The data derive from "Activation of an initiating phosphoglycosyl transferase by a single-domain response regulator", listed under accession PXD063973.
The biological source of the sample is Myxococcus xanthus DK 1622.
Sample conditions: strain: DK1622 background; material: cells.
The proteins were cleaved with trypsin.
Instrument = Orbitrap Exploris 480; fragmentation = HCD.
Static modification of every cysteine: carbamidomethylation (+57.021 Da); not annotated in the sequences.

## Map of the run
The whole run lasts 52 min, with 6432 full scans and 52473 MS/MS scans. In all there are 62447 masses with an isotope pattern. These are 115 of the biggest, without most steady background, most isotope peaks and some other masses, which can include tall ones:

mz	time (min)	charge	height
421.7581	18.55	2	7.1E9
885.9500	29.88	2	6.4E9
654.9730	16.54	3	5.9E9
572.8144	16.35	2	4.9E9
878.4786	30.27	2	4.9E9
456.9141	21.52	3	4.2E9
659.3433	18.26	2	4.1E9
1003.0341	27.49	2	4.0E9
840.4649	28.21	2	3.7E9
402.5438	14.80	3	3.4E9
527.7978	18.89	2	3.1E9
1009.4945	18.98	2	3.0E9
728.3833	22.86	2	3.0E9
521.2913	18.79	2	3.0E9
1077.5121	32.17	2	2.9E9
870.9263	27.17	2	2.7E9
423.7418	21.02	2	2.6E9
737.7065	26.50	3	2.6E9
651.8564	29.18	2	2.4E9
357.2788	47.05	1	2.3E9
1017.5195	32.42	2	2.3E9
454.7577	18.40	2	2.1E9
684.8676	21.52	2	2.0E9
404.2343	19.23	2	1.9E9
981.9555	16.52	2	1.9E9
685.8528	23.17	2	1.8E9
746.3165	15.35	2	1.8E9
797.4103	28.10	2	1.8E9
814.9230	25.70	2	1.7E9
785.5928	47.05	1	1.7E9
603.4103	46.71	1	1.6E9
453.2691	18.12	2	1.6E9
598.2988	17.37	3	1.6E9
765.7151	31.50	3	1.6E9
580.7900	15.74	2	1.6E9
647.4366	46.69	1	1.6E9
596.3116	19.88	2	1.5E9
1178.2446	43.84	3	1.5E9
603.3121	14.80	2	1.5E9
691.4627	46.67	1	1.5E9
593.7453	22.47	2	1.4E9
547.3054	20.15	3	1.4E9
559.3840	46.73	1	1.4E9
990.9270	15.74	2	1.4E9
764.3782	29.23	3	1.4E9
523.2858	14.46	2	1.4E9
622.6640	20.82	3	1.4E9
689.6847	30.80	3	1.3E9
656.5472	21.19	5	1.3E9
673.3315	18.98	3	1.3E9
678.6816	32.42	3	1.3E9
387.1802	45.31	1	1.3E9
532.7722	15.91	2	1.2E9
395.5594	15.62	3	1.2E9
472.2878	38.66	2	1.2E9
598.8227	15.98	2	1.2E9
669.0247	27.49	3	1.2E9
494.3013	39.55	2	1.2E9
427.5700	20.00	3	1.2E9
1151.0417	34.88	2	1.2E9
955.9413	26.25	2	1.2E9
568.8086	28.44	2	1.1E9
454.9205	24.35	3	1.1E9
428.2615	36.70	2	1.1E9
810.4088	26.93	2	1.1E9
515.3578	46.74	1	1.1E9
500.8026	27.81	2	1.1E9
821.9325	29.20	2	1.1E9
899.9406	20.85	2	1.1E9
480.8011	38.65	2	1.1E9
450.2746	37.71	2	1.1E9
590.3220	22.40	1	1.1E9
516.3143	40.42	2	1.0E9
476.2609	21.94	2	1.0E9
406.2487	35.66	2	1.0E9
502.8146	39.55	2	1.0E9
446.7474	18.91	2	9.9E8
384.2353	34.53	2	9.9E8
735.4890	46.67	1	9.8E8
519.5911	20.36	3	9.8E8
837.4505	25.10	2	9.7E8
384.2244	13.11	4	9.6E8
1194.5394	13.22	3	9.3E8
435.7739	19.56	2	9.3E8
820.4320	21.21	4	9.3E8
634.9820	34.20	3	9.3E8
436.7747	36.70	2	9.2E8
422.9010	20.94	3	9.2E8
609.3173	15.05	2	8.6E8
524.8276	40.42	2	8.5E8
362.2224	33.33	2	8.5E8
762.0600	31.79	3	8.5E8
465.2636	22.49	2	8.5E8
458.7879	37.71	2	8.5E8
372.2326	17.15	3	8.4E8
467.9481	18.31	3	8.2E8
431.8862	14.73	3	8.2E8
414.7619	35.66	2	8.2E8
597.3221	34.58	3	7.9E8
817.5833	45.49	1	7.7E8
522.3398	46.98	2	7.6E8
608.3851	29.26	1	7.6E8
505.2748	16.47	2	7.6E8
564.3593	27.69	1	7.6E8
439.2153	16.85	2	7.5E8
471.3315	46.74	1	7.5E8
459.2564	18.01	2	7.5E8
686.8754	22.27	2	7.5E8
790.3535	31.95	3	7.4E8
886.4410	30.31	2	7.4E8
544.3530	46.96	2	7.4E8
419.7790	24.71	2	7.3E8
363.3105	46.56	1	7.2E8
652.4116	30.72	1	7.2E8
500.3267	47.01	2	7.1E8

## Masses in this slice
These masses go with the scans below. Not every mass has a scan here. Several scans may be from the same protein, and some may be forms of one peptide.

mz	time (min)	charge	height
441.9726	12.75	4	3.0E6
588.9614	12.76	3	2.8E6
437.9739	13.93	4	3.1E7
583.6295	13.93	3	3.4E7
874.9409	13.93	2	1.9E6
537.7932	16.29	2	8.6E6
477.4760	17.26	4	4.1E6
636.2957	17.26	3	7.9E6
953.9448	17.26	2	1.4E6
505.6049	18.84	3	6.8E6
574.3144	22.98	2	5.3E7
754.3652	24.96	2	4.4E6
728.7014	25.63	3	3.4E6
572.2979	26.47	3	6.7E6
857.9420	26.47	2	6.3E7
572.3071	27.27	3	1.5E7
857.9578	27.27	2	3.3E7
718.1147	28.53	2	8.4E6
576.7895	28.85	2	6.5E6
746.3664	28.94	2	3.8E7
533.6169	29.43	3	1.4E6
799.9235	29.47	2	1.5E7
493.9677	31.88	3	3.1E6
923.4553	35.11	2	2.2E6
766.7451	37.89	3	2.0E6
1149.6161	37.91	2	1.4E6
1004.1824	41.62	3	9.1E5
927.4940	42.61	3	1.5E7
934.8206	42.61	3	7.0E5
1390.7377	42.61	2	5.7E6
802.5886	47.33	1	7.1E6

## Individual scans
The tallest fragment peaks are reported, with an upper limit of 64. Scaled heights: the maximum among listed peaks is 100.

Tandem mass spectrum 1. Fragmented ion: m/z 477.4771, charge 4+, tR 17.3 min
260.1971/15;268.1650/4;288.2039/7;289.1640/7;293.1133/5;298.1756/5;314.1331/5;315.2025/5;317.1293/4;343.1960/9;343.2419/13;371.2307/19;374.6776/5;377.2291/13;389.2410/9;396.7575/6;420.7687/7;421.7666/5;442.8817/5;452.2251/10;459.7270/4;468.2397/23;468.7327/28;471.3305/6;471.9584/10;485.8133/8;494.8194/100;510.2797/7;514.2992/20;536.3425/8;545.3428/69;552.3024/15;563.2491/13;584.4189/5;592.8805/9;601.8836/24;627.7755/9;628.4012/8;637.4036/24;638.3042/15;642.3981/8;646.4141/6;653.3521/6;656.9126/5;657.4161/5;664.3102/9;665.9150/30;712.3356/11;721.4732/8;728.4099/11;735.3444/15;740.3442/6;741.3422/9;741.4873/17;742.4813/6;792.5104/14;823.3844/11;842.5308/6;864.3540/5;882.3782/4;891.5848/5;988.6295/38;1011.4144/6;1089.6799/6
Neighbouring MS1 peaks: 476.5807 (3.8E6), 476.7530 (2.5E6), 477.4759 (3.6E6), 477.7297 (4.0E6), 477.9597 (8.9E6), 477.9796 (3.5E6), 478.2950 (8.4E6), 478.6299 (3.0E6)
Peaks accounted for:
y2 +IK	260.1971
y3 +E	389.2410
y4 +Y	552.3024
y5 +T	653.3521
b5	563.2491
b11++	627.7755
y3-H2O	371.2307
y11-NH3++	664.3102
y14-H2O++	823.3844
Peptide: DKFGDYREGGETYEIK (prob. 0.90)
Source protein: RND transporter, hydrophobe/amphiphile efflux-1 (HAE1) family (MXAN_2967, Q1D847)
Probably co-isolated: TGALTPVAHLKPVK/3 at m/z 477.96, with b4 343.1960, y4 471.3305, y5 584.4189, y6 721.4732, y7 792.5104, y8 891.5848, y9 988.6295, y10 1089.6799

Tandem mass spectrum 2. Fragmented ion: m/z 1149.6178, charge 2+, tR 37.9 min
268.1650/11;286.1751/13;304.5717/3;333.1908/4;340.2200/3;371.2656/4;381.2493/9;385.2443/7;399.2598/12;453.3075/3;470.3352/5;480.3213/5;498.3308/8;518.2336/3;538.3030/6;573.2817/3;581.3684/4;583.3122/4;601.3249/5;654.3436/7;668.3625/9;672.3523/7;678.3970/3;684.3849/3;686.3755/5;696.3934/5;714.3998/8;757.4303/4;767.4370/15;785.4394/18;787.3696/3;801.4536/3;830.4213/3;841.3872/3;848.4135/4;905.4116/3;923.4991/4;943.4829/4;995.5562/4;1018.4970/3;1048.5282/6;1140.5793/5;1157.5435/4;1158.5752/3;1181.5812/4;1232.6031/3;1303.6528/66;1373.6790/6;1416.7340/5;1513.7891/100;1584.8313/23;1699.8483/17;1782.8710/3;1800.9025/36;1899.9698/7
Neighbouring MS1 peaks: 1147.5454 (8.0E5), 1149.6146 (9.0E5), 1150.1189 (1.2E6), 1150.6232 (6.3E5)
Peaks accounted for:
y2 +WK	333.1908
y9	1048.5282
y12 +PGT	1303.6528
y13 +L	1416.7340
y14 +P	1513.7891
y15 +A	1584.8313
y16 +D	1699.8483
y17 +T	1800.9025
y18 +V	1899.9698
b3 +LAT	286.1751
b4 +L	399.2598
b5 +V	498.3308
b7 +TD	714.3998
b8 +A	785.4394
y8-H2O	943.4829
y17-H2O	1782.8710
b3-H2O	268.1650
b4-H2O	381.2493
b5-H2O	480.3213
b6-H2O	581.3684
b7-H2O	696.3934
b8-H2O	767.4370
a4	371.2656
a5	470.3352
ATLV internal	385.2443
Peptide: LATLVTDAPLPGTSSLEDLAWK (prob. 0.90)
Source protein: 5'-3' exonuclease family protein (MXAN_0335, Q1DFG4)

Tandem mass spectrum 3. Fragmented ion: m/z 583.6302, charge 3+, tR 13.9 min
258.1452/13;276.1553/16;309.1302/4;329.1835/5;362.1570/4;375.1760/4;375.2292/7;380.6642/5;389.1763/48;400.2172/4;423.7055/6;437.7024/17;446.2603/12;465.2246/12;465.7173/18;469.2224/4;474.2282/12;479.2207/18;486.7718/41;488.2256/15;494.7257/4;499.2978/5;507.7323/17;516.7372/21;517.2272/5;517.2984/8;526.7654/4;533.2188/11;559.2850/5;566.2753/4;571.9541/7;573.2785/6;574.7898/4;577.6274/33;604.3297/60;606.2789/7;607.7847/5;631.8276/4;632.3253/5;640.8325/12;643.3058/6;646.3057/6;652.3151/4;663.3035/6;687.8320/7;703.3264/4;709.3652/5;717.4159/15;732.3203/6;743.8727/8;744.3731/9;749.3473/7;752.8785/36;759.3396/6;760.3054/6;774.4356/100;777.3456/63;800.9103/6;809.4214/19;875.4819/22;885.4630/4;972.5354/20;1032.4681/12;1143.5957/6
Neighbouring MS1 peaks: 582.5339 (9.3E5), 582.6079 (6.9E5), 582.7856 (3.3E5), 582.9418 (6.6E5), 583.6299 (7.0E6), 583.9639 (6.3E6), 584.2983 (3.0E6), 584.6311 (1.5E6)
Peaks accounted for:
y2 +EK	276.1553
y4 +AV	446.2603
y5 +A	517.2984
y6 +S	604.3297
y7 +I	717.4159
y8 +G	774.4356
y9 +T	875.4819
y10 +P	972.5354
y10++	486.7718
y12 +GN	1143.5957
y13++ +H	640.8325
y14++ +H	709.3652
y15++ +S	752.8785
y16++ +L	809.4214
b4	469.2224
b5 +H	606.2789
b6 +G	663.3035
b7 +N	777.3456
b7++	389.1763
b8++ +P	437.7024
b9++ +T	488.2256
b10 +G	1032.4681
b10++	516.7372
b11++ +I	573.2785
b13++ +SA	652.3151
b14++ +A	687.8320
y2-H2O	258.1452
y13-H2O++	631.8276
y13-NH3++	632.3253
y15-H2O++	743.8727
y16-NH3++	800.9103
b7-H2O	759.3396
b7-NH3++	380.6642
b9-H2O++	479.2207
b10-H2O++	507.7323
b12-H2O++	607.7847
b13-H2O++	643.3058
a7	749.3473
precursor-H2O+++	577.6274
HGN internal	309.1302
GISA internal	329.1835
SHH internal	362.1570
y15-H2O++ 13C	744.3731
Peptide: MLSHHGNPTGISAAVEK (prob. 0.99)
Source protein: RND transporter, hydrophobe/amphiphile efflux-1 (HAE1) family (MXAN_2967, Q1D847)

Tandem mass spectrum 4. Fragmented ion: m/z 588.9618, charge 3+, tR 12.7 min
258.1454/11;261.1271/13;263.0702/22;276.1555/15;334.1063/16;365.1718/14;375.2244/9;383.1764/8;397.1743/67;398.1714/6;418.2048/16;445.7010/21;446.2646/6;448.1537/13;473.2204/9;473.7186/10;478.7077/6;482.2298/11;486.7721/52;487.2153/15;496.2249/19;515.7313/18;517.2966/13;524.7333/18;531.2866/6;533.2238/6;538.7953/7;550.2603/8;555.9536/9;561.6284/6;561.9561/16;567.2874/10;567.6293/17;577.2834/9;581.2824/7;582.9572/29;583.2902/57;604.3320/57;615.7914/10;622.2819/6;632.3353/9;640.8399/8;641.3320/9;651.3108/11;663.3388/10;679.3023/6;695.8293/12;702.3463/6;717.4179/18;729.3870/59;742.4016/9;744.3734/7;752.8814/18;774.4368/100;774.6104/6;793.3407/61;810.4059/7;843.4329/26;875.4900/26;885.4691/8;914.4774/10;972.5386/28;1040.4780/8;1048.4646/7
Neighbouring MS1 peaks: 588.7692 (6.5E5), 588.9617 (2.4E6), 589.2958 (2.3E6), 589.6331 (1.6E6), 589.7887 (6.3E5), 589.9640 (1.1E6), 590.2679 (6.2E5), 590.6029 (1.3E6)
Compared with scan 3, this peptide measures about 15.99 Da heavier. The peaks in common include scan 3's y6, y7, y8, y9, y10, y10++, y13++ and y15++. Shifted by that mass, divided by the ion's charge: that scan's b5 to 622.2819, b6 to 679.3023, b7 to 793.3407, b7++ to 397.1743, b8++ to 445.7010.
Peaks accounted for:
y2 +EK	276.1555
y3 +V	375.2244
y4 +A	446.2646
y5 +A	517.2966
y6 +S	604.3320
y7 +I	717.4179
y8 +G	774.4368
y9 +T	875.4900
y10 +P	972.5386
y10++	486.7721
y13++ +HGN	640.8399
y15++ +SH	752.8814
b2 +M[+15.9949]L	261.1271
b5 +SHH	622.2819
b6 +G	679.3023
b7 +N	793.3407
b7++	397.1743
b8++ +P	445.7010
b9++ +T	496.2249
b10 +G	1048.4646
b10++	524.7333
b11++ +I	581.2824
b14++ +SAA	695.8293
y2-H2O	258.1454
y15-NH3++	744.3734
b9-H2O++	487.2153
b10-H2O++	515.7313
b12-H2O++	615.7914
b13-H2O++	651.3108
precursor-CH4SO+++	567.6293
precursor-H2O+++	582.9572
precursor-NH3+++	583.2902
Peptide: M[+15.9949]LSHHGNPTGISAAVEK (prob. 0.99)
Source protein: RND transporter, hydrophobe/amphiphile efflux-1 (HAE1) family (MXAN_2967, Q1D847)
Probably co-isolated: M[+15.9949]DANPTLGEGR/2 at m/z 588.77, with b2 263.0702, b3 334.1063, y4 418.2048, b4 448.1537, y5 531.2866, y6 632.3353, y7 729.3870, y8 843.4329

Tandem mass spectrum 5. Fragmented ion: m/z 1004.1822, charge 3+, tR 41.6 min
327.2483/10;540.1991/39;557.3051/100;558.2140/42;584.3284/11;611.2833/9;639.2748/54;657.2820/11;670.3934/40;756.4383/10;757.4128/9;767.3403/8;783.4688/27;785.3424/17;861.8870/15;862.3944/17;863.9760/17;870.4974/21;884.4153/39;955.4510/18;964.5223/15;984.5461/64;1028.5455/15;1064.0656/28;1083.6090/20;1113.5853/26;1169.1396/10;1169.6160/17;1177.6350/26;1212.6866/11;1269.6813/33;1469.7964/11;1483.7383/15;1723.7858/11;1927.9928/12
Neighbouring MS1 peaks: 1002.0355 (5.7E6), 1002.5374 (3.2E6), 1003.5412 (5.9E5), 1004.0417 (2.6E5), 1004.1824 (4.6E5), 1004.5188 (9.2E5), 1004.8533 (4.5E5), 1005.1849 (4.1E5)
Peaks accounted for:
y5	557.3051
y6 +L	670.3934
y7 +L	783.4688
y8 +S	870.4974
y9 +N	984.5461
y10 +V	1083.6090
y12 +GE	1269.6813
y14 +SL	1469.7964
y16++ +KE	863.9760
y19++ +ESI	1028.5455
y20++ +A	1064.0656
y21++ +V	1113.5853
y22++ +Q	1177.6350
b6	558.2140
b7 +V	657.2820
b8 +Q	785.3424
b9 +V	884.4153
b10 +A	955.4510
y22-NH3++	1169.1396
b6-H2O	540.1991
b7-H2O	639.2748
b8-H2O	767.3403
Peptide: [-17.0265]-QSGSNTVQVAESIKESLGEVNSLLPEGVR (prob. 0.99)
Source protein: RND transporter, hydrophobe/amphiphile efflux-1 (HAE1) family (MXAN_2967, Q1D847)

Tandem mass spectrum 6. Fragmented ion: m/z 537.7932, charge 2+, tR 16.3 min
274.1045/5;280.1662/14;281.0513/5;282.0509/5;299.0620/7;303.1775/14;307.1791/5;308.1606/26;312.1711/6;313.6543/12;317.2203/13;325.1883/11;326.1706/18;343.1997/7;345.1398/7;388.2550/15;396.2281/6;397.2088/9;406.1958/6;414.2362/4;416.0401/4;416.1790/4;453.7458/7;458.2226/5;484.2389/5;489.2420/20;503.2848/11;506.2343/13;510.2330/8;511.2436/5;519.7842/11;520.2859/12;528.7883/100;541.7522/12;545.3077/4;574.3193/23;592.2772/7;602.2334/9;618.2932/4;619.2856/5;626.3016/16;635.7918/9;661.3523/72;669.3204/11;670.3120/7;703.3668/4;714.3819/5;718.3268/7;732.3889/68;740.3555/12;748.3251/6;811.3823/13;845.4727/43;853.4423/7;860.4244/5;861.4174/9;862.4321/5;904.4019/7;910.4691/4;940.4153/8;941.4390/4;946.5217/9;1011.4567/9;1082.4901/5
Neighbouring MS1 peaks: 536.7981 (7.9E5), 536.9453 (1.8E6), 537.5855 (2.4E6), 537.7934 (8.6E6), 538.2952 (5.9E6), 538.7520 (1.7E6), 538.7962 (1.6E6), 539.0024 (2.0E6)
Peaks accounted for:
y3 +LGK	317.2203
y4 +A	388.2550
y5 +D	503.2848
y6 +A	574.3193
y7 +S	661.3523
y8 +A	732.3889
y9 +L	845.4727
y10 +T	946.5217
b3 +QTL	343.1997
b4 +A	414.2362
y8-H2O	714.3819
b3-H2O	325.1883
b3-NH3	326.1706
b4-H2O	396.2281
b4-NH3	397.2088
b5-NH3	484.2389
b7-H2O	669.3204
b7-NH3	670.3120
b8-H2O	740.3555
b9-H2O	853.4423
b10-H2O	910.4691
precursor-H2O++	528.7883
SAD internal	274.1045
ASAD internal	345.1398
Peptide: QTLASADALGK (prob. 0.99)
Source protein: RND transporter, hydrophobe/amphiphile efflux-1 (HAE1) family (MXAN_2967, Q1D847)

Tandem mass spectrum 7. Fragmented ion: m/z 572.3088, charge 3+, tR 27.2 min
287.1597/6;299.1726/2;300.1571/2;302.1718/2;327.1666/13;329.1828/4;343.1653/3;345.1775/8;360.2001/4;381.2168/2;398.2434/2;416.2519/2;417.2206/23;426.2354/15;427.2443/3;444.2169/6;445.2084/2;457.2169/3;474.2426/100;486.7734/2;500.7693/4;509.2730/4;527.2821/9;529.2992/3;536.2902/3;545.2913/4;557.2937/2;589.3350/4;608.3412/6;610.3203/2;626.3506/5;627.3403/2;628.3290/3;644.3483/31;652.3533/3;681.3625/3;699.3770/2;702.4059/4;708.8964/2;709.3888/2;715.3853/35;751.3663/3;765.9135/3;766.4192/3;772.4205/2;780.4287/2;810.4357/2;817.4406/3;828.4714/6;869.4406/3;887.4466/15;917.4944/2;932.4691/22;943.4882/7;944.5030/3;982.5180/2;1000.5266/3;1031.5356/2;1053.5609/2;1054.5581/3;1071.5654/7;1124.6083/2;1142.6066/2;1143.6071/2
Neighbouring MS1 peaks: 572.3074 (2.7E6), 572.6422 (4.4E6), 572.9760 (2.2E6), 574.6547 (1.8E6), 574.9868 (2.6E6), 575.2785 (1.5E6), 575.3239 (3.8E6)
Peaks accounted for:
y4	360.2001
y5 +G	417.2206
y6 +G	474.2426
y7++ +V	287.1597
y8 +A	644.3483
y9 +A	715.3853
y10 +I	828.4714
y11 +D	943.4882
b4	345.1775
b6 +VT	545.2913
b8 +VQ	772.4205
b9 +D	887.4466
b10 +I	1000.5266
b11 +A	1071.5654
b12 +A	1142.6066
y6-NH3	457.2169
y14-H2O++	627.3403
b4-H2O	327.1666
b5-H2O	426.2354
b6-H2O	527.2821
b7-H2O	626.3506
b9-H2O	869.4406
b10-H2O	982.5180
b11-H2O	1053.5609
b12-H2O	1124.6083
AAVG internal	299.1726
DIA internal	300.1571
TVT internal	302.1718
TVQ internal	329.1828
b12 13C	1143.6071
Peptide: SGVTVTVQDIAAVGGGGAR (prob. 0.99)
Source protein: RND transporter, hydrophobe/amphiphile efflux-1 (HAE1) family (MXAN_2967, Q1D847)

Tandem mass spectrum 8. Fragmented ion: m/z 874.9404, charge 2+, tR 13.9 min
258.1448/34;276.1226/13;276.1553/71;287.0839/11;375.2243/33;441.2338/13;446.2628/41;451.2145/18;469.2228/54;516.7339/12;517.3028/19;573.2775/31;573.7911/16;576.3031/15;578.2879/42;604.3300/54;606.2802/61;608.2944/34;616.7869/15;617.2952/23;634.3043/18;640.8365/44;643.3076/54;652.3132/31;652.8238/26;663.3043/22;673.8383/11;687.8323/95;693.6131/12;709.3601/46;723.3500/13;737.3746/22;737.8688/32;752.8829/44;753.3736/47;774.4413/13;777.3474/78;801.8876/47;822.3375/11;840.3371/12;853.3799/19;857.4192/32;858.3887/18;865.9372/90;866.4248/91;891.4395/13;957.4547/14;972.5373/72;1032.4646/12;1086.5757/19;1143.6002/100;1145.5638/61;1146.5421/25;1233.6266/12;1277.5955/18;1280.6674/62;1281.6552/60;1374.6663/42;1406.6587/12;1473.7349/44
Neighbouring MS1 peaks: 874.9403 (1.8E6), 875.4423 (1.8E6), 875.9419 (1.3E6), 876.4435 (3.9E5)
The same neutral mass as scan 3, at another charge and at about the same time. Recurring here: that scan's y5, y6, y8, y10, y12, y13++, y14++ and y15++.
Peaks accounted for:
y2 +EK	276.1553
y3 +V	375.2243
y4 +A	446.2628
y5 +A	517.3028
y6 +S	604.3300
y8 +GI	774.4413
y10 +PT	972.5373
y11 +N	1086.5757
y12 +G	1143.6002
y13 +H	1280.6674
y13++	640.8365
y14++ +H	709.3601
y15++ +S	752.8829
b4	469.2228
b5 +H	606.2802
b6 +G	663.3043
b7 +N	777.3474
b10 +PTG	1032.4646
b10++	516.7339
b11 +I	1145.5638
b11++	573.2775
b12++ +S	616.7869
b13++ +A	652.3132
b14 +A	1374.6663
b14++	687.8323
b15 +V	1473.7349
b15++	737.3746
b16++ +E	801.8876
y2-H2O	258.1448
b4-H2O	451.2145
b9-H2O	957.4547
b12-NH3++	608.2944
b13-H2O++	643.3076
a5	578.2879
precursor-H2O++	865.9372
precursor-NH3++	866.4248
Peptide: MLSHHGNPTGISAAVEK (prob. 0.99)
Source protein: RND transporter, hydrophobe/amphiphile efflux-1 (HAE1) family (MXAN_2967, Q1D847)

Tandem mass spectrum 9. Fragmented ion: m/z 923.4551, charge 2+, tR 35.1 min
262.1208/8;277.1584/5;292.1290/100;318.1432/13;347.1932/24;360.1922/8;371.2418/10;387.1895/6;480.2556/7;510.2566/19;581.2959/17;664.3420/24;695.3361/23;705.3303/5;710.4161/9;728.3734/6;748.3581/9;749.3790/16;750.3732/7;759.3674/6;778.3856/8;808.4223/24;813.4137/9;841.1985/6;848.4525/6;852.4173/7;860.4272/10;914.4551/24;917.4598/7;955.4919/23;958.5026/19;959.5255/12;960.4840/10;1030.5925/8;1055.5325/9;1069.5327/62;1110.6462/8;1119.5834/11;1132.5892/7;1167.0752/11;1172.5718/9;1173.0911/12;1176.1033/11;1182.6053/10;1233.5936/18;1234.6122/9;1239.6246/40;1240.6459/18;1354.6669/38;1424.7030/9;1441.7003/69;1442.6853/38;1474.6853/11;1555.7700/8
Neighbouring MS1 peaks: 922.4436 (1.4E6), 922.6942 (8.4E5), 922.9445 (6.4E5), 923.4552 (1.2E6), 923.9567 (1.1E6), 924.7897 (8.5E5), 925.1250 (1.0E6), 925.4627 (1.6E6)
Peaks accounted for:
y3 +AEK	347.1932
y4 +Y	510.2566
y5 +A	581.2959
y6 +N	695.3361
y7 +L	808.4223
y8 +F	955.4919
y9 +N	1069.5327
y12 +DGI	1354.6669
y13 +S	1441.7003
y15++ +AL	813.4137
b3 +GYA	292.1290
b8-H2O	759.3674
precursor-H2O++	914.4551
NF internal	262.1208
ALSD internal	387.1895
Peptide: GYALSDGINFLNAYAEK (prob. 0.99)
Source protein: RND transporter, hydrophobe/amphiphile efflux-1 (HAE1) family (MXAN_2967, Q1D847)

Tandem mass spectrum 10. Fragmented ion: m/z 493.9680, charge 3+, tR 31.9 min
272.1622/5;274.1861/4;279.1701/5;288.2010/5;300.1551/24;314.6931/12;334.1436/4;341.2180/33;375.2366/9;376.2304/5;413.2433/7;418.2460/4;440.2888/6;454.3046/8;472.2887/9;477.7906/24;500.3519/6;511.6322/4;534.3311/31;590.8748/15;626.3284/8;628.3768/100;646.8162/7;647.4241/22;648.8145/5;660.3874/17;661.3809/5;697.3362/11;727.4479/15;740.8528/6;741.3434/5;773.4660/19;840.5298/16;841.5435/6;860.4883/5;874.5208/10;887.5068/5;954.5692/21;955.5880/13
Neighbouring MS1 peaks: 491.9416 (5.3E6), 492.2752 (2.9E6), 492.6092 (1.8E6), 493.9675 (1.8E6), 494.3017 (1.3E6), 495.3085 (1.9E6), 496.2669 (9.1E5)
Peaks accounted for:
y3 +KDR	418.2460
y5 +PL	628.3768
y5++	314.6931
y6 +V	727.4479
y7 +L	840.5298
y8 +N	954.5692
y8++	477.7906
y9++ +I	534.3311
y10++ +L	590.8748
y11++ +L	647.4241
b3 +GEL	300.1551
b4 +L	413.2433
a3	272.1622
LIN internal	341.2180
INLV internal	440.2888
LLIN internal	454.3046
Peptide: GELLINLVPLKDR (prob. 0.99)
Source protein: RND transporter, hydrophobe/amphiphile efflux-1 (HAE1) family (MXAN_2967, Q1D847)

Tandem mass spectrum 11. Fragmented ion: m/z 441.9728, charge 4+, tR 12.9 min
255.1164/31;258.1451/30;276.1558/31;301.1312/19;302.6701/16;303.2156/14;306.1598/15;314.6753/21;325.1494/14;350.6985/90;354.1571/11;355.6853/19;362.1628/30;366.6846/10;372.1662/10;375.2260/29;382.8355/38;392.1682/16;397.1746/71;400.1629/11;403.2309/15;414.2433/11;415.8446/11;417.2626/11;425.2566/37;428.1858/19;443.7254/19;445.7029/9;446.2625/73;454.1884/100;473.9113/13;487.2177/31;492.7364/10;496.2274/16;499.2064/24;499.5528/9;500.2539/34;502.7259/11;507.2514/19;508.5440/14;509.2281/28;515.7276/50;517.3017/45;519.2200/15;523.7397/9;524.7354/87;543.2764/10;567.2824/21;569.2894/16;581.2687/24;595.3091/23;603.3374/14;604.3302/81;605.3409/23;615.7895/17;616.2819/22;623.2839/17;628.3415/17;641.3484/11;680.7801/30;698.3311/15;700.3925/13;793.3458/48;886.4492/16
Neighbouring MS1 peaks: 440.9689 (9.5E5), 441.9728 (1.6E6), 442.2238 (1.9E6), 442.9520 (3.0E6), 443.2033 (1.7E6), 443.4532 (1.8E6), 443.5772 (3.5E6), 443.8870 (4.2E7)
The same neutral mass as scan 4, in a different charge state and at about the same time. Shared peaks include that scan's b8++, b9++, b10++, y2, y3, y4, y5 and y6.
Peaks accounted for:
y2 +EK	276.1558
y3 +V	375.2260
y4 +A	446.2625
y5 +A	517.3017
y6 +S	604.3302
y6++	302.6701
b7	793.3458
b7++	397.1746
b8++ +P	445.7029
b9++ +T	496.2274
b10++ +G	524.7354
y2-H2O	258.1451
y7-NH3	700.3925
y7-NH3++	350.6985
b9-H2O++	487.2177
b10-H2O++	515.7276
b12-H2O++	615.7895
b12-NH3++	616.2819
Peptide: M[+15.9949]LSHHGNPTGISAAVEK (prob. 0.98)
Source protein: RND transporter, hydrophobe/amphiphile efflux-1 (HAE1) family (MXAN_2967, Q1D847)

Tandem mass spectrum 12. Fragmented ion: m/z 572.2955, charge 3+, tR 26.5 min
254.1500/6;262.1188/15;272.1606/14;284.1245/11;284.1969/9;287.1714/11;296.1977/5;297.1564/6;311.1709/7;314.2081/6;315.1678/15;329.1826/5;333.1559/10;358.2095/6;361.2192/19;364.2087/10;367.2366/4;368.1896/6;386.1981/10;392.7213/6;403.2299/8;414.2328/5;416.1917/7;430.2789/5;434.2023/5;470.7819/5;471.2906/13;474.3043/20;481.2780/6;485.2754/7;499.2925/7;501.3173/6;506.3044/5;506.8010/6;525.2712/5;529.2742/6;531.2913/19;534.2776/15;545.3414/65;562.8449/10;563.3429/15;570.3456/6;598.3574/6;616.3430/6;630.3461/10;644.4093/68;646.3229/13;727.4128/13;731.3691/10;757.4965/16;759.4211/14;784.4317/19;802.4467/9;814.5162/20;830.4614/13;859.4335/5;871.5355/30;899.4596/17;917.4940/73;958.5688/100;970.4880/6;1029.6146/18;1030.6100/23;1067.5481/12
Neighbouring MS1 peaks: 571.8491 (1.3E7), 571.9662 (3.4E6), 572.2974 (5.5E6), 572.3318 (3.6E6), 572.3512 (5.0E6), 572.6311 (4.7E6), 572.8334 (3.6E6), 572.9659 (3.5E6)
Peaks accounted for:
y3 +IDR	403.2299
y4 +Q	531.2913
y6 +PV	727.4128
y6++	364.2087
y7 +G	784.4317
y7++	392.7213
y8 +D	899.4596
y9 +A	970.4880
y10 +P	1067.5481
y10++	534.2776
b2 +NF	262.1188
b3 +A	333.1559
b4 +T	434.2023
y10-H2O++	525.2712
b4-H2O	416.1917
b5-H2O	529.2742
GPV internal	254.1500
PAD internal	284.1245
Peptide: NFATITPADGPVQIDR (prob. 0.99)
Source protein: RND transporter, hydrophobe/amphiphile efflux-1 (HAE1) family (MXAN_2967, Q1D847)
Probably co-isolated: LASGGLVALSVR/2 at m/z 571.85, with b3 272.1606, b4 329.1826, y3 361.2192, y4 474.3043, y5 545.3414, b7 598.3574, y6 644.4093, y7 757.4965, y8 814.5162, y9 871.5355, y10 958.5688

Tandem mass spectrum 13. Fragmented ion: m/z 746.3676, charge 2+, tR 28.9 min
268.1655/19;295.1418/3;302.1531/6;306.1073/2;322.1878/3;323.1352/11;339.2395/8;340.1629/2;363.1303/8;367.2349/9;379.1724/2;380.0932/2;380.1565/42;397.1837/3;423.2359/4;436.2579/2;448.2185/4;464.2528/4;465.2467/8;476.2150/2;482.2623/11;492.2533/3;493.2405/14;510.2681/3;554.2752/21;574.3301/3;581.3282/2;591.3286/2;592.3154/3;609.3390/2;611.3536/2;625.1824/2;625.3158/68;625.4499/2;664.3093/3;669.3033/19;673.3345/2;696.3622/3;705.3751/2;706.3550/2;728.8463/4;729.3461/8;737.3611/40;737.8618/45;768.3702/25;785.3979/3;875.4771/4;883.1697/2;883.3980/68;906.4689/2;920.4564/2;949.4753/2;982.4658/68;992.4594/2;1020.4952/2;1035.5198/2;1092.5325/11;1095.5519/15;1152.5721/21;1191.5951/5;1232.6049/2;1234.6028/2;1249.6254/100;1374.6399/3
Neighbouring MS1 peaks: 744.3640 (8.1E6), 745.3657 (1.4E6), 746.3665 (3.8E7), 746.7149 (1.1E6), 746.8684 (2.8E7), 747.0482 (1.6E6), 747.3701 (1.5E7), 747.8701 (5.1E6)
Peaks accounted for:
y2 +FR	322.1878
y3 +T	423.2359
y4 +M	554.2752
y5 +D	669.3033
y6 +V	768.3702
y7 +D	883.3980
y8 +V	982.4658
y9 +L	1095.5519
y10 +G	1152.5721
y11 +P	1249.6254
y11++	625.3158
b3 +QNP	340.1629
b4 +G	397.1837
b5 +L	510.2681
b6 +V	609.3390
y11-NH3	1232.6049
y12-H2O++	673.3345
b3-NH3	323.1352
b4-H2O	379.1724
b4-NH3	380.1565
b5-H2O	492.2533
b5-NH3	493.2405
b6-H2O	591.3286
b6-NH3	592.3154
b7-H2O	706.3550
b9-H2O	920.4564
precursor-H2O++	737.3611
PGL internal	268.1655
PGLV internal	367.2349
PGLVD internal	482.2623
PGLVDV internal	581.3282
precursor-H2O++ 13C	737.8618
Peptide: QNPGLVDVDMTFR (prob. 0.99)
Source protein: RND transporter, hydrophobe/amphiphile efflux-1 (HAE1) family (MXAN_2967, Q1D847)

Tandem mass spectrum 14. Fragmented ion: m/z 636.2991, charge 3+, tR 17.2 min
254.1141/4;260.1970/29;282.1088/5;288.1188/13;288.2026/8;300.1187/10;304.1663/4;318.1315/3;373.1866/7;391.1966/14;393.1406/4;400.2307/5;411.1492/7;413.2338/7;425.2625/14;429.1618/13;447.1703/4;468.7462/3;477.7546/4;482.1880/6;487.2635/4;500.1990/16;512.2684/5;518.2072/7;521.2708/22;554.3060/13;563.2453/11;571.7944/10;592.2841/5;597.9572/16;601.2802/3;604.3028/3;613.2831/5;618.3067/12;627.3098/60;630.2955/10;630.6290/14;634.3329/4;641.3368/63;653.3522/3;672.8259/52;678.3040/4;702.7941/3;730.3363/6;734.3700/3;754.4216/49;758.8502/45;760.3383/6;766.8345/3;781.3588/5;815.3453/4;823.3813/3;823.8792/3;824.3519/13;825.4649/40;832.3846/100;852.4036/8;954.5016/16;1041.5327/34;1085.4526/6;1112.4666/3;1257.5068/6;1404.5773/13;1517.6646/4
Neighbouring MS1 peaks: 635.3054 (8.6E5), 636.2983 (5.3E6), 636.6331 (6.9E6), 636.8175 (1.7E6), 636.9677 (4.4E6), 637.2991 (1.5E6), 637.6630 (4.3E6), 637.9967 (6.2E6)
Same neutral mass as scan 1, in a different charge state and at about the same time. Shared peaks include scan 1's b5, y2 and y5.
Peaks accounted for:
y2 +IK	260.1970
y5 +TYE	653.3522
y11++	672.8259
y12++ +D	730.3363
y13++ +G	758.8502
y14++ +F	832.3846
y15+++ +K	597.9572
b3 +DKF	391.1966
b5 +GD	563.2453
b12++	678.3040
b14++ +YE	824.3519
y14-H2O++	823.3813
y14-NH3++	823.8792
b3-H2O	373.1866
b14-H2O++	815.3453
precursor-H2O+++	630.2955
precursor-NH3+++	630.6290
GET internal	288.1188
Peptide: DKFGDYREGGETYEIK (prob. 0.90)
Source protein: RND transporter, hydrophobe/amphiphile efflux-1 (HAE1) family (MXAN_2967, Q1D847)

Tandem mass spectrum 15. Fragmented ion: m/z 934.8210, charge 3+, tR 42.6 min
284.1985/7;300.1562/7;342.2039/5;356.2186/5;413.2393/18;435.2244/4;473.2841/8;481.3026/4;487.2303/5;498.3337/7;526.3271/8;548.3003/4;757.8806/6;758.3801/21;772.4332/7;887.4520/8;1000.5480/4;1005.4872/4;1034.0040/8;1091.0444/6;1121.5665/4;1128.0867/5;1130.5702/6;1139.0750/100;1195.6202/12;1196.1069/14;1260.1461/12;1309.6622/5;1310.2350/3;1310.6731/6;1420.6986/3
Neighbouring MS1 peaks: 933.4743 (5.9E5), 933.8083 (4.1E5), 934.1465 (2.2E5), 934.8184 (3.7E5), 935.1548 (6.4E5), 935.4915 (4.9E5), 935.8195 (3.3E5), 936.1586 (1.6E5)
Peaks accounted for:
y4	473.2841
y7 +ALD	772.4332
y8 +D	887.4520
y9 +L	1000.5480
y18++	1005.4872
y19++ +G	1034.0040
y21++ +PI	1139.0750
y22++ +L	1195.6202
y23++ +E	1260.1461
y24++ +V	1309.6622
b3 +LAV	284.1985
b4 +E	413.2393
b5 +L	526.3271
y8-H2O++	435.2244
y12-H2O	1310.6731
y21-NH3++	1130.5702
a5	498.3337
AVE internal	300.1562
VEL internal	342.2039
Peptide: LAVELPIGSTLQETQAELDALDAQVR, carrying a sodium ion in place of a proton (+21.982 Da) at an undetermined site (prob. 0.40)
Source protein: RND transporter, hydrophobe/amphiphile efflux-1 (HAE1) family (MXAN_2967, Q1D847), if the peptide is right

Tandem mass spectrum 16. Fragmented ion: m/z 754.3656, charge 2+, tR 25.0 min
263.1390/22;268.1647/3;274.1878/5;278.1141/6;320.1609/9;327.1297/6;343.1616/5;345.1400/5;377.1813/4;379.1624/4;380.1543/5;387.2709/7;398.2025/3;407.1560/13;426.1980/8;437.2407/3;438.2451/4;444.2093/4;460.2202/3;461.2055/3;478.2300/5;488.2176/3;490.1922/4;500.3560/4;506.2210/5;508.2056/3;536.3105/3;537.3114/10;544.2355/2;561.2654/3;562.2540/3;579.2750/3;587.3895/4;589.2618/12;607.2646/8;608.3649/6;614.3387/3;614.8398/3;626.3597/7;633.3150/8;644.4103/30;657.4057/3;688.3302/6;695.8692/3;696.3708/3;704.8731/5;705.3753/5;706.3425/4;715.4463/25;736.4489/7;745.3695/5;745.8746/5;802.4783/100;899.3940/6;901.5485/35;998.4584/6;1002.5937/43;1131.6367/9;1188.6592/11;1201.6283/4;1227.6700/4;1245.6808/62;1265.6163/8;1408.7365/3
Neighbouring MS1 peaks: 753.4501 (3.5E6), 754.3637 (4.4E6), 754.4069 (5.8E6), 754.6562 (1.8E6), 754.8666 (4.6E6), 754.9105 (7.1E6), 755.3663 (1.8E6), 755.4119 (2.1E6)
Compared with scan 13, this peptide measures about 16.00 Da heavier. Shifted by that mass, divided by the ion's charge: that scan's y7 to 899.3940, y8 to 998.4584, y11 to 1265.6163, y11++ to 633.3150.
Peaks accounted for:
y7	899.3940
y8 +V	998.4584
y11 +PGL	1265.6163
y11++	633.3150
y11-CH4SO	1201.6283
b4-NH3	380.1543
b7-H2O	706.3425
precursor-H2O++	745.3695
precursor-H2O++ 13C	745.8746
Peptide: QNPGLVDVDM[+15.9949]TFR (prob. 0.90)
Source protein: RND transporter, hydrophobe/amphiphile efflux-1 (HAE1) family (MXAN_2967, Q1D847)
Probably co-isolated: VYGGETVSAGSILVR/2 at m/z 754.41, with b2 263.1390, y2 274.1878, b3 320.1609, b4 377.1813, y3 387.2709, y4 500.3560, b5 506.2210, y5 587.3895, y6 644.4103, y7 715.4463, y8 802.4783, y9 901.5485, y10 1002.5937, y11 1131.6367, y12 1188.6592, y13 1245.6808, y14 1408.7365

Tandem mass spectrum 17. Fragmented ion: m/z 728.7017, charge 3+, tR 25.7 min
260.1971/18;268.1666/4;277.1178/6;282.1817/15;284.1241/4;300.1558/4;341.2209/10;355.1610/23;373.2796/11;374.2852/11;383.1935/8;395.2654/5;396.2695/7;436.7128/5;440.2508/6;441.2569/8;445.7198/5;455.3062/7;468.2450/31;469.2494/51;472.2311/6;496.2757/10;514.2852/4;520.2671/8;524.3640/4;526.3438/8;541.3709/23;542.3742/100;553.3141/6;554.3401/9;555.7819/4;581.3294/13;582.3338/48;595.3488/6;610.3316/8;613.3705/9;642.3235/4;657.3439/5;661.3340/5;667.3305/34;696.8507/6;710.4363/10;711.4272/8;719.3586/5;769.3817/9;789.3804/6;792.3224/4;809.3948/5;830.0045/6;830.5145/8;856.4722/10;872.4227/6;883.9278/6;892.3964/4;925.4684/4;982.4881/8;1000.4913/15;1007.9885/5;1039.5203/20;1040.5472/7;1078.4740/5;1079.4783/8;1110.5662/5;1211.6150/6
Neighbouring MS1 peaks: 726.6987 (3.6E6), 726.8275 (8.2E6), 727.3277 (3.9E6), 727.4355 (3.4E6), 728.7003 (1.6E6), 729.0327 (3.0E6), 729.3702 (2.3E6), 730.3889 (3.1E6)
Peaks accounted for:
y6	769.3817
y8 +GV	925.4684
y9 +G	982.4881
y10 +G	1039.5203
y10++	520.2671
y11 +A	1110.5662
y11++	555.7819
y12 +T	1211.6150
y16++	809.3948
y20++	1000.4913
y20+++	667.3305
b3 +ALP	282.1817
Peptide: ALPGIDSTFATAGGGVQEEVHK (prob. 0.90)
Source protein: RND transporter, hydrophobe/amphiphile efflux-1 (HAE1) family (MXAN_2967, Q1D847)

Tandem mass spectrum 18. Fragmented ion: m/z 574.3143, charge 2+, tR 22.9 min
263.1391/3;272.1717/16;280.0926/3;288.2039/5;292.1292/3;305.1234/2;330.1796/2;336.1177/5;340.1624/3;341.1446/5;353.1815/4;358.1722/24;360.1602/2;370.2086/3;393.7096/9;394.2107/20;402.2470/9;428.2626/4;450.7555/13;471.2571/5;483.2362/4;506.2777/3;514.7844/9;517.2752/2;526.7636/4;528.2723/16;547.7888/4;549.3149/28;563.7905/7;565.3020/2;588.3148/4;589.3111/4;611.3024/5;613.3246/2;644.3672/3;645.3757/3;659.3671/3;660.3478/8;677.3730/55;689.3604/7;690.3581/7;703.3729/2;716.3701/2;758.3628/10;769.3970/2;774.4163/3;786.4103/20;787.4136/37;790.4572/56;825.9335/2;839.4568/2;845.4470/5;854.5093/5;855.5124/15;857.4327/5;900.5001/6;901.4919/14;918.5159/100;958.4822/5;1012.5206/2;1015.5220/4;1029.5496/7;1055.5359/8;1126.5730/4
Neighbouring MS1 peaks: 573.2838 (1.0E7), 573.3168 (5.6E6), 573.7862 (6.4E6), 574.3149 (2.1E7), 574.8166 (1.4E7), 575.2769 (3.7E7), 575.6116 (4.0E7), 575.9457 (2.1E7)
Peaks accounted for:
y2 +LR	288.2039
y3 +N	402.2470
y4 +F	549.3149
y5 +Q	677.3730
y6 +I	790.4572
y7 +Q	918.5159
b3 +TQQ	358.1722
b4 +I	471.2571
y5-NH3	660.3478
y7-NH3	901.4919
y8-NH3	1029.5496
b3-H2O	340.1624
b3-NH3	341.1446
a3	330.1796
QQI internal	370.2086
QIQF internal	517.2752
Peptide: TQQIQFNLR (prob. 0.99)
Source protein: RND transporter, hydrophobe/amphiphile efflux-1 (HAE1) family (MXAN_2967, Q1D847)
Probably co-isolated: DGYYVAPTVFQGHNR/3 at m/z 575.28, with b3 336.1177, y5 611.3024, y7 857.4327, y8 958.4822, y9 1055.5359, y10 1126.5730

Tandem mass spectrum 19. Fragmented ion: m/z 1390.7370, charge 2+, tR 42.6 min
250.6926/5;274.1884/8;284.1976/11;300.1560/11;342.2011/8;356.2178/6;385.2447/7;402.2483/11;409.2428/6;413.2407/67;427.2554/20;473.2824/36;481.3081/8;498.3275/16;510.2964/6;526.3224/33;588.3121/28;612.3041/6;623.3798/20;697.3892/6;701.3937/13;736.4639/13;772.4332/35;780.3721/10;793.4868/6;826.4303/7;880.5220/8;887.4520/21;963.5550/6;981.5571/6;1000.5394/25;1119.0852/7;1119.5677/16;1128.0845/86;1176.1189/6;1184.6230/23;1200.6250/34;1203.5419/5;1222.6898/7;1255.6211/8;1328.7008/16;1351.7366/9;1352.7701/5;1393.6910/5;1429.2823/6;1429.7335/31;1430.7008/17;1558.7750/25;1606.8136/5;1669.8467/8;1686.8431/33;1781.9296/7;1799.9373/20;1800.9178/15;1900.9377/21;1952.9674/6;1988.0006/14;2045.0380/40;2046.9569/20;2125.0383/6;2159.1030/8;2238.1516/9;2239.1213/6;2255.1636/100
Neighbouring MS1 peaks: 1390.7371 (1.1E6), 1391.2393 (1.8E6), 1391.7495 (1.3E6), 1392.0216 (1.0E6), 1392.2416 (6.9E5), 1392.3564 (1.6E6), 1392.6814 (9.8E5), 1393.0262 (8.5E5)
Peaks accounted for:
y2 +VR	274.1884
y3 +Q	402.2483
y4 +A	473.2824
y5 +D	588.3121
y6 +L	701.3937
y7 +A	772.4332
y8 +D	887.4520
y9 +L	1000.5394
y11 +AE	1200.6250
y12 +Q	1328.7008
y13 +T	1429.7335
y14 +E	1558.7750
y15 +Q	1686.8431
y16 +L	1799.9373
y17 +T	1900.9377
y18 +S	1988.0006
y19 +G	2045.0380
y21 +PI	2255.1636
y21++	1128.0845
y22++ +L	1184.6230
b3 +LAV	284.1976
b4 +E	413.2407
b5 +L	526.3224
b6 +P	623.3798
b7 +I	736.4639
b8 +G	793.4868
b9 +S	880.5220
b10 +T	981.5571
b12 +LQ	1222.6898
b13 +E	1351.7366
y16-H2O	1781.9296
y21-NH3	2238.1516
y21-H2O++	1119.0852
y21-NH3++	1119.5677
y22-NH3++	1176.1189
b10-H2O	963.5550
a4	385.2447
a5	498.3275
AVE internal	300.1560
VEL internal	342.2011
Peptide: LAVELPIGSTLQETQAELDALDAQVR (prob. 0.99)
Source protein: RND transporter, hydrophobe/amphiphile efflux-1 (HAE1) family (MXAN_2967, Q1D847)

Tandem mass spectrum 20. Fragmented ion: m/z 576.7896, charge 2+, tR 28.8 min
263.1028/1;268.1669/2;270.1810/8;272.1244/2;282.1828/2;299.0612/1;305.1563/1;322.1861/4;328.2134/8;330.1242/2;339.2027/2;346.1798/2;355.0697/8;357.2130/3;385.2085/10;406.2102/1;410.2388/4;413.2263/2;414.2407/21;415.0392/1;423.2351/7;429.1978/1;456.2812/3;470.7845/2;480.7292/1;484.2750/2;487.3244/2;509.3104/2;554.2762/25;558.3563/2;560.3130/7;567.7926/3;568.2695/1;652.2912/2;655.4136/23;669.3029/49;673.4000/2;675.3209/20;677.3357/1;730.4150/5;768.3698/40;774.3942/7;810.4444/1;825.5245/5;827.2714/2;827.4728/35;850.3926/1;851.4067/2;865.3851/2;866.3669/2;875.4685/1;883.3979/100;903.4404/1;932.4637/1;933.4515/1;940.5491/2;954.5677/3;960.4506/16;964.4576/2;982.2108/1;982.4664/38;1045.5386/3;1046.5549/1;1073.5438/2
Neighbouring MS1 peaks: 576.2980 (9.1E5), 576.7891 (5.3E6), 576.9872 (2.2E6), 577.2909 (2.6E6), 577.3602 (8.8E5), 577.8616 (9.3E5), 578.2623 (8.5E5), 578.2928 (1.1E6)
Compared with scan 13, this peptide measures about 339.16 Da lighter. Recurring here: that scan's y2, y3, y4, y5, y6, y7 and y8. Moved by the same mass: scan 13's b6 to 270.1810 (b3 here).
Peaks accounted for:
y2 +FR	322.1861
y3 +T	423.2351
y4 +M	554.2762
y5 +D	669.3029
y6 +V	768.3698
y7 +D	883.3979
y8 +V	982.4664
b3 +GLV	270.1810
b4 +D	385.2085
b5 +V	484.2750
y3-NH3	406.2102
y7-H2O	865.3851
y7-NH3	866.3669
y8-H2O	964.4576
b9-H2O	960.4506
a4	357.2130
a5	456.2812
VDVD internal	429.1978
Peptide: GLVDVDMTFR (prob. 0.99)
Source protein: RND transporter, hydrophobe/amphiphile efflux-1 (HAE1) family (MXAN_2967, Q1D847)

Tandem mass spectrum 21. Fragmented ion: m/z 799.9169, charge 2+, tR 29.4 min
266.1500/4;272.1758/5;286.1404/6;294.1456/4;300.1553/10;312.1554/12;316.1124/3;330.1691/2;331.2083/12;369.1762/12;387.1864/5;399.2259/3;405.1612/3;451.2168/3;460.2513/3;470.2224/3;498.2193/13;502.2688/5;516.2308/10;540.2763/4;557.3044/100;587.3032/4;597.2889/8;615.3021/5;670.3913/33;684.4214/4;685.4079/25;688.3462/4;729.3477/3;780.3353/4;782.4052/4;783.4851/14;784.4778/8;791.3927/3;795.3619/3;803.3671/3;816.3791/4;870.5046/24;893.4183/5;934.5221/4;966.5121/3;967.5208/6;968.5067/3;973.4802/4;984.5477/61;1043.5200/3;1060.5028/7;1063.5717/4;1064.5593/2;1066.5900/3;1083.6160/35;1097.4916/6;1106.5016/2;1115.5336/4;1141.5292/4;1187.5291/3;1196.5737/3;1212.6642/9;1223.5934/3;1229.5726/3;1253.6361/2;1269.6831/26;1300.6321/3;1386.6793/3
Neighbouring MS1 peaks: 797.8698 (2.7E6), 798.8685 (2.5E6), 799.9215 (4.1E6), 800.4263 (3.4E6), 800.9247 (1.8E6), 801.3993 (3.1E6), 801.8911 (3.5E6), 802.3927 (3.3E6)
Compared with scan 5, this peptide measures about 1411.71 Da lighter. Recurring here: scan 5's y5, y6, y7, y8, y9, y10 and y12.
Peaks accounted for:
y3 +GVR	331.2083
y4 +E	460.2513
y5 +P	557.3044
y6 +L	670.3913
y7 +L	783.4851
y8 +S	870.5046
y9 +N	984.5477
y10 +V	1083.6160
y11 +E	1212.6642
y12 +G	1269.6831
b3 +ESL	330.1691
b4 +G	387.1864
b5 +E	516.2308
b6 +V	615.3021
b7 +N	729.3477
b8 +S	816.3791
y5-NH3	540.2763
y9-NH3	967.5208
y10-NH3	1066.5900
b3-H2O	312.1554
b4-H2O	369.1762
b5-H2O	498.2193
b6-H2O	597.2889
a6	587.3032
GEV internal	286.1404
LGE internal	300.1553
LGEV internal	399.2259
Peptide: ESLGEVNSLLPEGVR (prob. 0.90)
Source protein: RND transporter, hydrophobe/amphiphile efflux-1 (HAE1) family (MXAN_2967, Q1D847)

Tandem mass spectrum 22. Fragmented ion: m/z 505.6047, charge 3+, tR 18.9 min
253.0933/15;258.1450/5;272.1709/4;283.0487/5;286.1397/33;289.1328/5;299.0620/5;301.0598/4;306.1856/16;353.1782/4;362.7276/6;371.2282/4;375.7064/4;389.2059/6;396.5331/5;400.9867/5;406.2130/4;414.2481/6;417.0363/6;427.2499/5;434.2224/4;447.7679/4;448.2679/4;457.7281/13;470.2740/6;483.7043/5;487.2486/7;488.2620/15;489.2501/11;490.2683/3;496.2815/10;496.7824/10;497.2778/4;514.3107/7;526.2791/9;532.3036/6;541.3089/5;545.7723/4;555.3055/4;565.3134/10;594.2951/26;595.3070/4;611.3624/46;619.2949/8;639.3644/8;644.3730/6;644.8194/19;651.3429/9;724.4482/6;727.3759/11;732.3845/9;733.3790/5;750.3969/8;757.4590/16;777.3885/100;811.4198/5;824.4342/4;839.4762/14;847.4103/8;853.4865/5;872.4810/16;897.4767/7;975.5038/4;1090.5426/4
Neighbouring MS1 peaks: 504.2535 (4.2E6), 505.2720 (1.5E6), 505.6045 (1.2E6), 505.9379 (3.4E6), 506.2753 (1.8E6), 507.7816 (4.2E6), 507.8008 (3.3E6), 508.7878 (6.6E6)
Peaks accounted for:
y3 +CVR	434.2224
y5 +GQ	619.2949
y6 +L	732.3845
y7 +D	847.4103
y8 +K	975.5038
y8++	488.2620
y9 +D	1090.5426
y9++	545.7723
y10++ +P	594.2951
y10+++	396.5331
y11++ +T	644.8194
Peptide: LLTPDKDLGQCVR (prob. 0.99)
Source protein: 5'-3' exonuclease family protein (MXAN_0335, Q1DFG4)

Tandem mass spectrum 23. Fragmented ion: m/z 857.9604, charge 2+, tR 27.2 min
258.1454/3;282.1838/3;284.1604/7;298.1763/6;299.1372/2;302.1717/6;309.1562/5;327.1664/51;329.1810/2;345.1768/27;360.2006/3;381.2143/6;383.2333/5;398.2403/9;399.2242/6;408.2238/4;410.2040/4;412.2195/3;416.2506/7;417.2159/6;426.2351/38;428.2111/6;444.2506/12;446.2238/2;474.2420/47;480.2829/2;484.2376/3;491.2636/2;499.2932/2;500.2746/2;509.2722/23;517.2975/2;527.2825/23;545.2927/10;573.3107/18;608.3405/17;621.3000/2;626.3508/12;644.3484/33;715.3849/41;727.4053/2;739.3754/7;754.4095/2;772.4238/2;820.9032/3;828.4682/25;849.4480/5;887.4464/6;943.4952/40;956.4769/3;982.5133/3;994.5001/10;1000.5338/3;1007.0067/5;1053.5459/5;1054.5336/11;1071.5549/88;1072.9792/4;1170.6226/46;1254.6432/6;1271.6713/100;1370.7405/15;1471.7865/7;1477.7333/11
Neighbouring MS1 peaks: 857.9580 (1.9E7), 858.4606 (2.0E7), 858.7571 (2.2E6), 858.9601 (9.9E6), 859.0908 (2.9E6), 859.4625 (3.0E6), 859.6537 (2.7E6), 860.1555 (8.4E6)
Same neutral mass as scan 7, at another charge and at about the same time. The peaks in common include scan 7's b10, y4, y5, y6, y8, y9, y10 and y11.
Peaks accounted for:
y4	360.2006
y5 +G	417.2159
y6 +G	474.2420
y7 +V	573.3107
y8 +A	644.3484
y9 +A	715.3849
y10 +I	828.4682
y11 +D	943.4952
y13 +VQ	1170.6226
y14 +T	1271.6713
y15 +V	1370.7405
y16 +T	1471.7865
b4	345.1768
b6 +VT	545.2927
b8 +VQ	772.4238
b9 +D	887.4464
b10 +I	1000.5338
y14-NH3	1254.6432
b4-H2O	327.1664
b5-H2O	426.2351
b6-H2O	527.2825
b7-H2O	626.3508
b8-H2O	754.4095
b10-H2O	982.5133
b11-NH3	1054.5336
a6	517.2975
precursor-NH3++	849.4480
GVT internal	258.1454
TVT-H2O internal	284.1604
TVT internal	302.1717
TVQ internal	329.1810
QDIA internal	428.2111
Peptide: SGVTVTVQDIAAVGGGGAR (prob. 0.99)
Source protein: RND transporter, hydrophobe/amphiphile efflux-1 (HAE1) family (MXAN_2967, Q1D847)

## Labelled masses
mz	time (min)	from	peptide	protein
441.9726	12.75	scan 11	M[+15.9949]LSHHGNPTGISAAVEK	RND transporter, hydrophobe/amphiphile efflux-1 (HAE1) family (Q1D847)
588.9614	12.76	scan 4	M[+15.9949]LSHHGNPTGISAAVEK	RND transporter, hydrophobe/amphiphile efflux-1 (HAE1) family (Q1D847)
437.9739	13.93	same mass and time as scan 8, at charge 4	MLSHHGNPTGISAAVEK	RND transporter, hydrophobe/amphiphile efflux-1 (HAE1) family (Q1D847)
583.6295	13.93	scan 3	MLSHHGNPTGISAAVEK	RND transporter, hydrophobe/amphiphile efflux-1 (HAE1) family (Q1D847)
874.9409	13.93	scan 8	MLSHHGNPTGISAAVEK	RND transporter, hydrophobe/amphiphile efflux-1 (HAE1) family (Q1D847)
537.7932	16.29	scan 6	QTLASADALGK	RND transporter, hydrophobe/amphiphile efflux-1 (HAE1) family (Q1D847)
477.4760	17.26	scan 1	DKFGDYREGGETYEIK	RND transporter, hydrophobe/amphiphile efflux-1 (HAE1) family (Q1D847)
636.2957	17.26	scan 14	DKFGDYREGGETYEIK	RND transporter, hydrophobe/amphiphile efflux-1 (HAE1) family (Q1D847)
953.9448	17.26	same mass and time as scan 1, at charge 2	DKFGDYREGGETYEIK	RND transporter, hydrophobe/amphiphile efflux-1 (HAE1) family (Q1D847)
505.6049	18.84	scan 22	LLTPDKDLGQCVR	5'-3' exonuclease family protein (Q1DFG4)
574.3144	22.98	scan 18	TQQIQFNLR	RND transporter, hydrophobe/amphiphile efflux-1 (HAE1) family (Q1D847)
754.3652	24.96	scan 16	QNPGLVDVDM[+15.9949]TFR	RND transporter, hydrophobe/amphiphile efflux-1 (HAE1) family (Q1D847)
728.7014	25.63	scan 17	ALPGIDSTFATAGGGVQEEVHK	RND transporter, hydrophobe/amphiphile efflux-1 (HAE1) family (Q1D847)
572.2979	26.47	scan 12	NFATITPADGPVQIDR	RND transporter, hydrophobe/amphiphile efflux-1 (HAE1) family (Q1D847)
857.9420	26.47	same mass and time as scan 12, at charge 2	NFATITPADGPVQIDR	RND transporter, hydrophobe/amphiphile efflux-1 (HAE1) family (Q1D847)
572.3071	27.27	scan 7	SGVTVTVQDIAAVGGGGAR	RND transporter, hydrophobe/amphiphile efflux-1 (HAE1) family (Q1D847)
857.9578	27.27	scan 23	SGVTVTVQDIAAVGGGGAR	RND transporter, hydrophobe/amphiphile efflux-1 (HAE1) family (Q1D847)
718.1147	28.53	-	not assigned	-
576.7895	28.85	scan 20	GLVDVDMTFR	RND transporter, hydrophobe/amphiphile efflux-1 (HAE1) family (Q1D847)
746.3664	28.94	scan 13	QNPGLVDVDMTFR	RND transporter, hydrophobe/amphiphile efflux-1 (HAE1) family (Q1D847)
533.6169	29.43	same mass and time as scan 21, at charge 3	ESLGEVNSLLPEGVR	RND transporter, hydrophobe/amphiphile efflux-1 (HAE1) family (Q1D847)
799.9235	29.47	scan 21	ESLGEVNSLLPEGVR	RND transporter, hydrophobe/amphiphile efflux-1 (HAE1) family (Q1D847)
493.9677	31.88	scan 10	GELLINLVPLKDR	RND transporter, hydrophobe/amphiphile efflux-1 (HAE1) family (Q1D847)
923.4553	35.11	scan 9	GYALSDGINFLNAYAEK	RND transporter, hydrophobe/amphiphile efflux-1 (HAE1) family (Q1D847)
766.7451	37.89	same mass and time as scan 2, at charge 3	LATLVTDAPLPGTSSLEDLAWK	5'-3' exonuclease family protein (Q1DFG4)
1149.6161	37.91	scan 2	LATLVTDAPLPGTSSLEDLAWK	5'-3' exonuclease family protein (Q1DFG4)
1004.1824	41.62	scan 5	[-17.0265]-QSGSNTVQVAESIKESLGEVNSLLPEGVR	RND transporter, hydrophobe/amphiphile efflux-1 (HAE1) family (Q1D847)
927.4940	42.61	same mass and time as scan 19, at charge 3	LAVELPIGSTLQETQAELDALDAQVR	RND transporter, hydrophobe/amphiphile efflux-1 (HAE1) family (Q1D847)
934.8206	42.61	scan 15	LAVELPIGSTLQETQAELDALDAQVR with a sodium ion in place of a proton (+21.982 Da); the site is not settled (only a guess)	RND transporter, hydrophobe/amphiphile efflux-1 (HAE1) family (Q1D847), if the peptide is right
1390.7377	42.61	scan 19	LAVELPIGSTLQETQAELDALDAQVR	RND transporter, hydrophobe/amphiphile efflux-1 (HAE1) family (Q1D847)
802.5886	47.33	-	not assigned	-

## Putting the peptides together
- Scans 1, 3, 4, 5, 6, 7, 8, 9, 10, 11, 12, 13, 14, 16, 17, 18, 19, 20, 21 and 23: 14 peptides of RND transporter, hydrophobe/amphiphile efflux-1 (HAE1) family (MXAN_2967, Q1D847). These scans cover residues 284-312, 485-501, 557-617, 636-663, 683-695, 731-746, 752-762, 777-792 and 808-824 of its 1046 residues. Scan 15 may belong here too.
- Scans 2 and 22: 2 peptides of 5'-3' exonuclease family protein (MXAN_0335, Q1DFG4). These scans cover residues 130-142 and 245-266 of its 294 residues.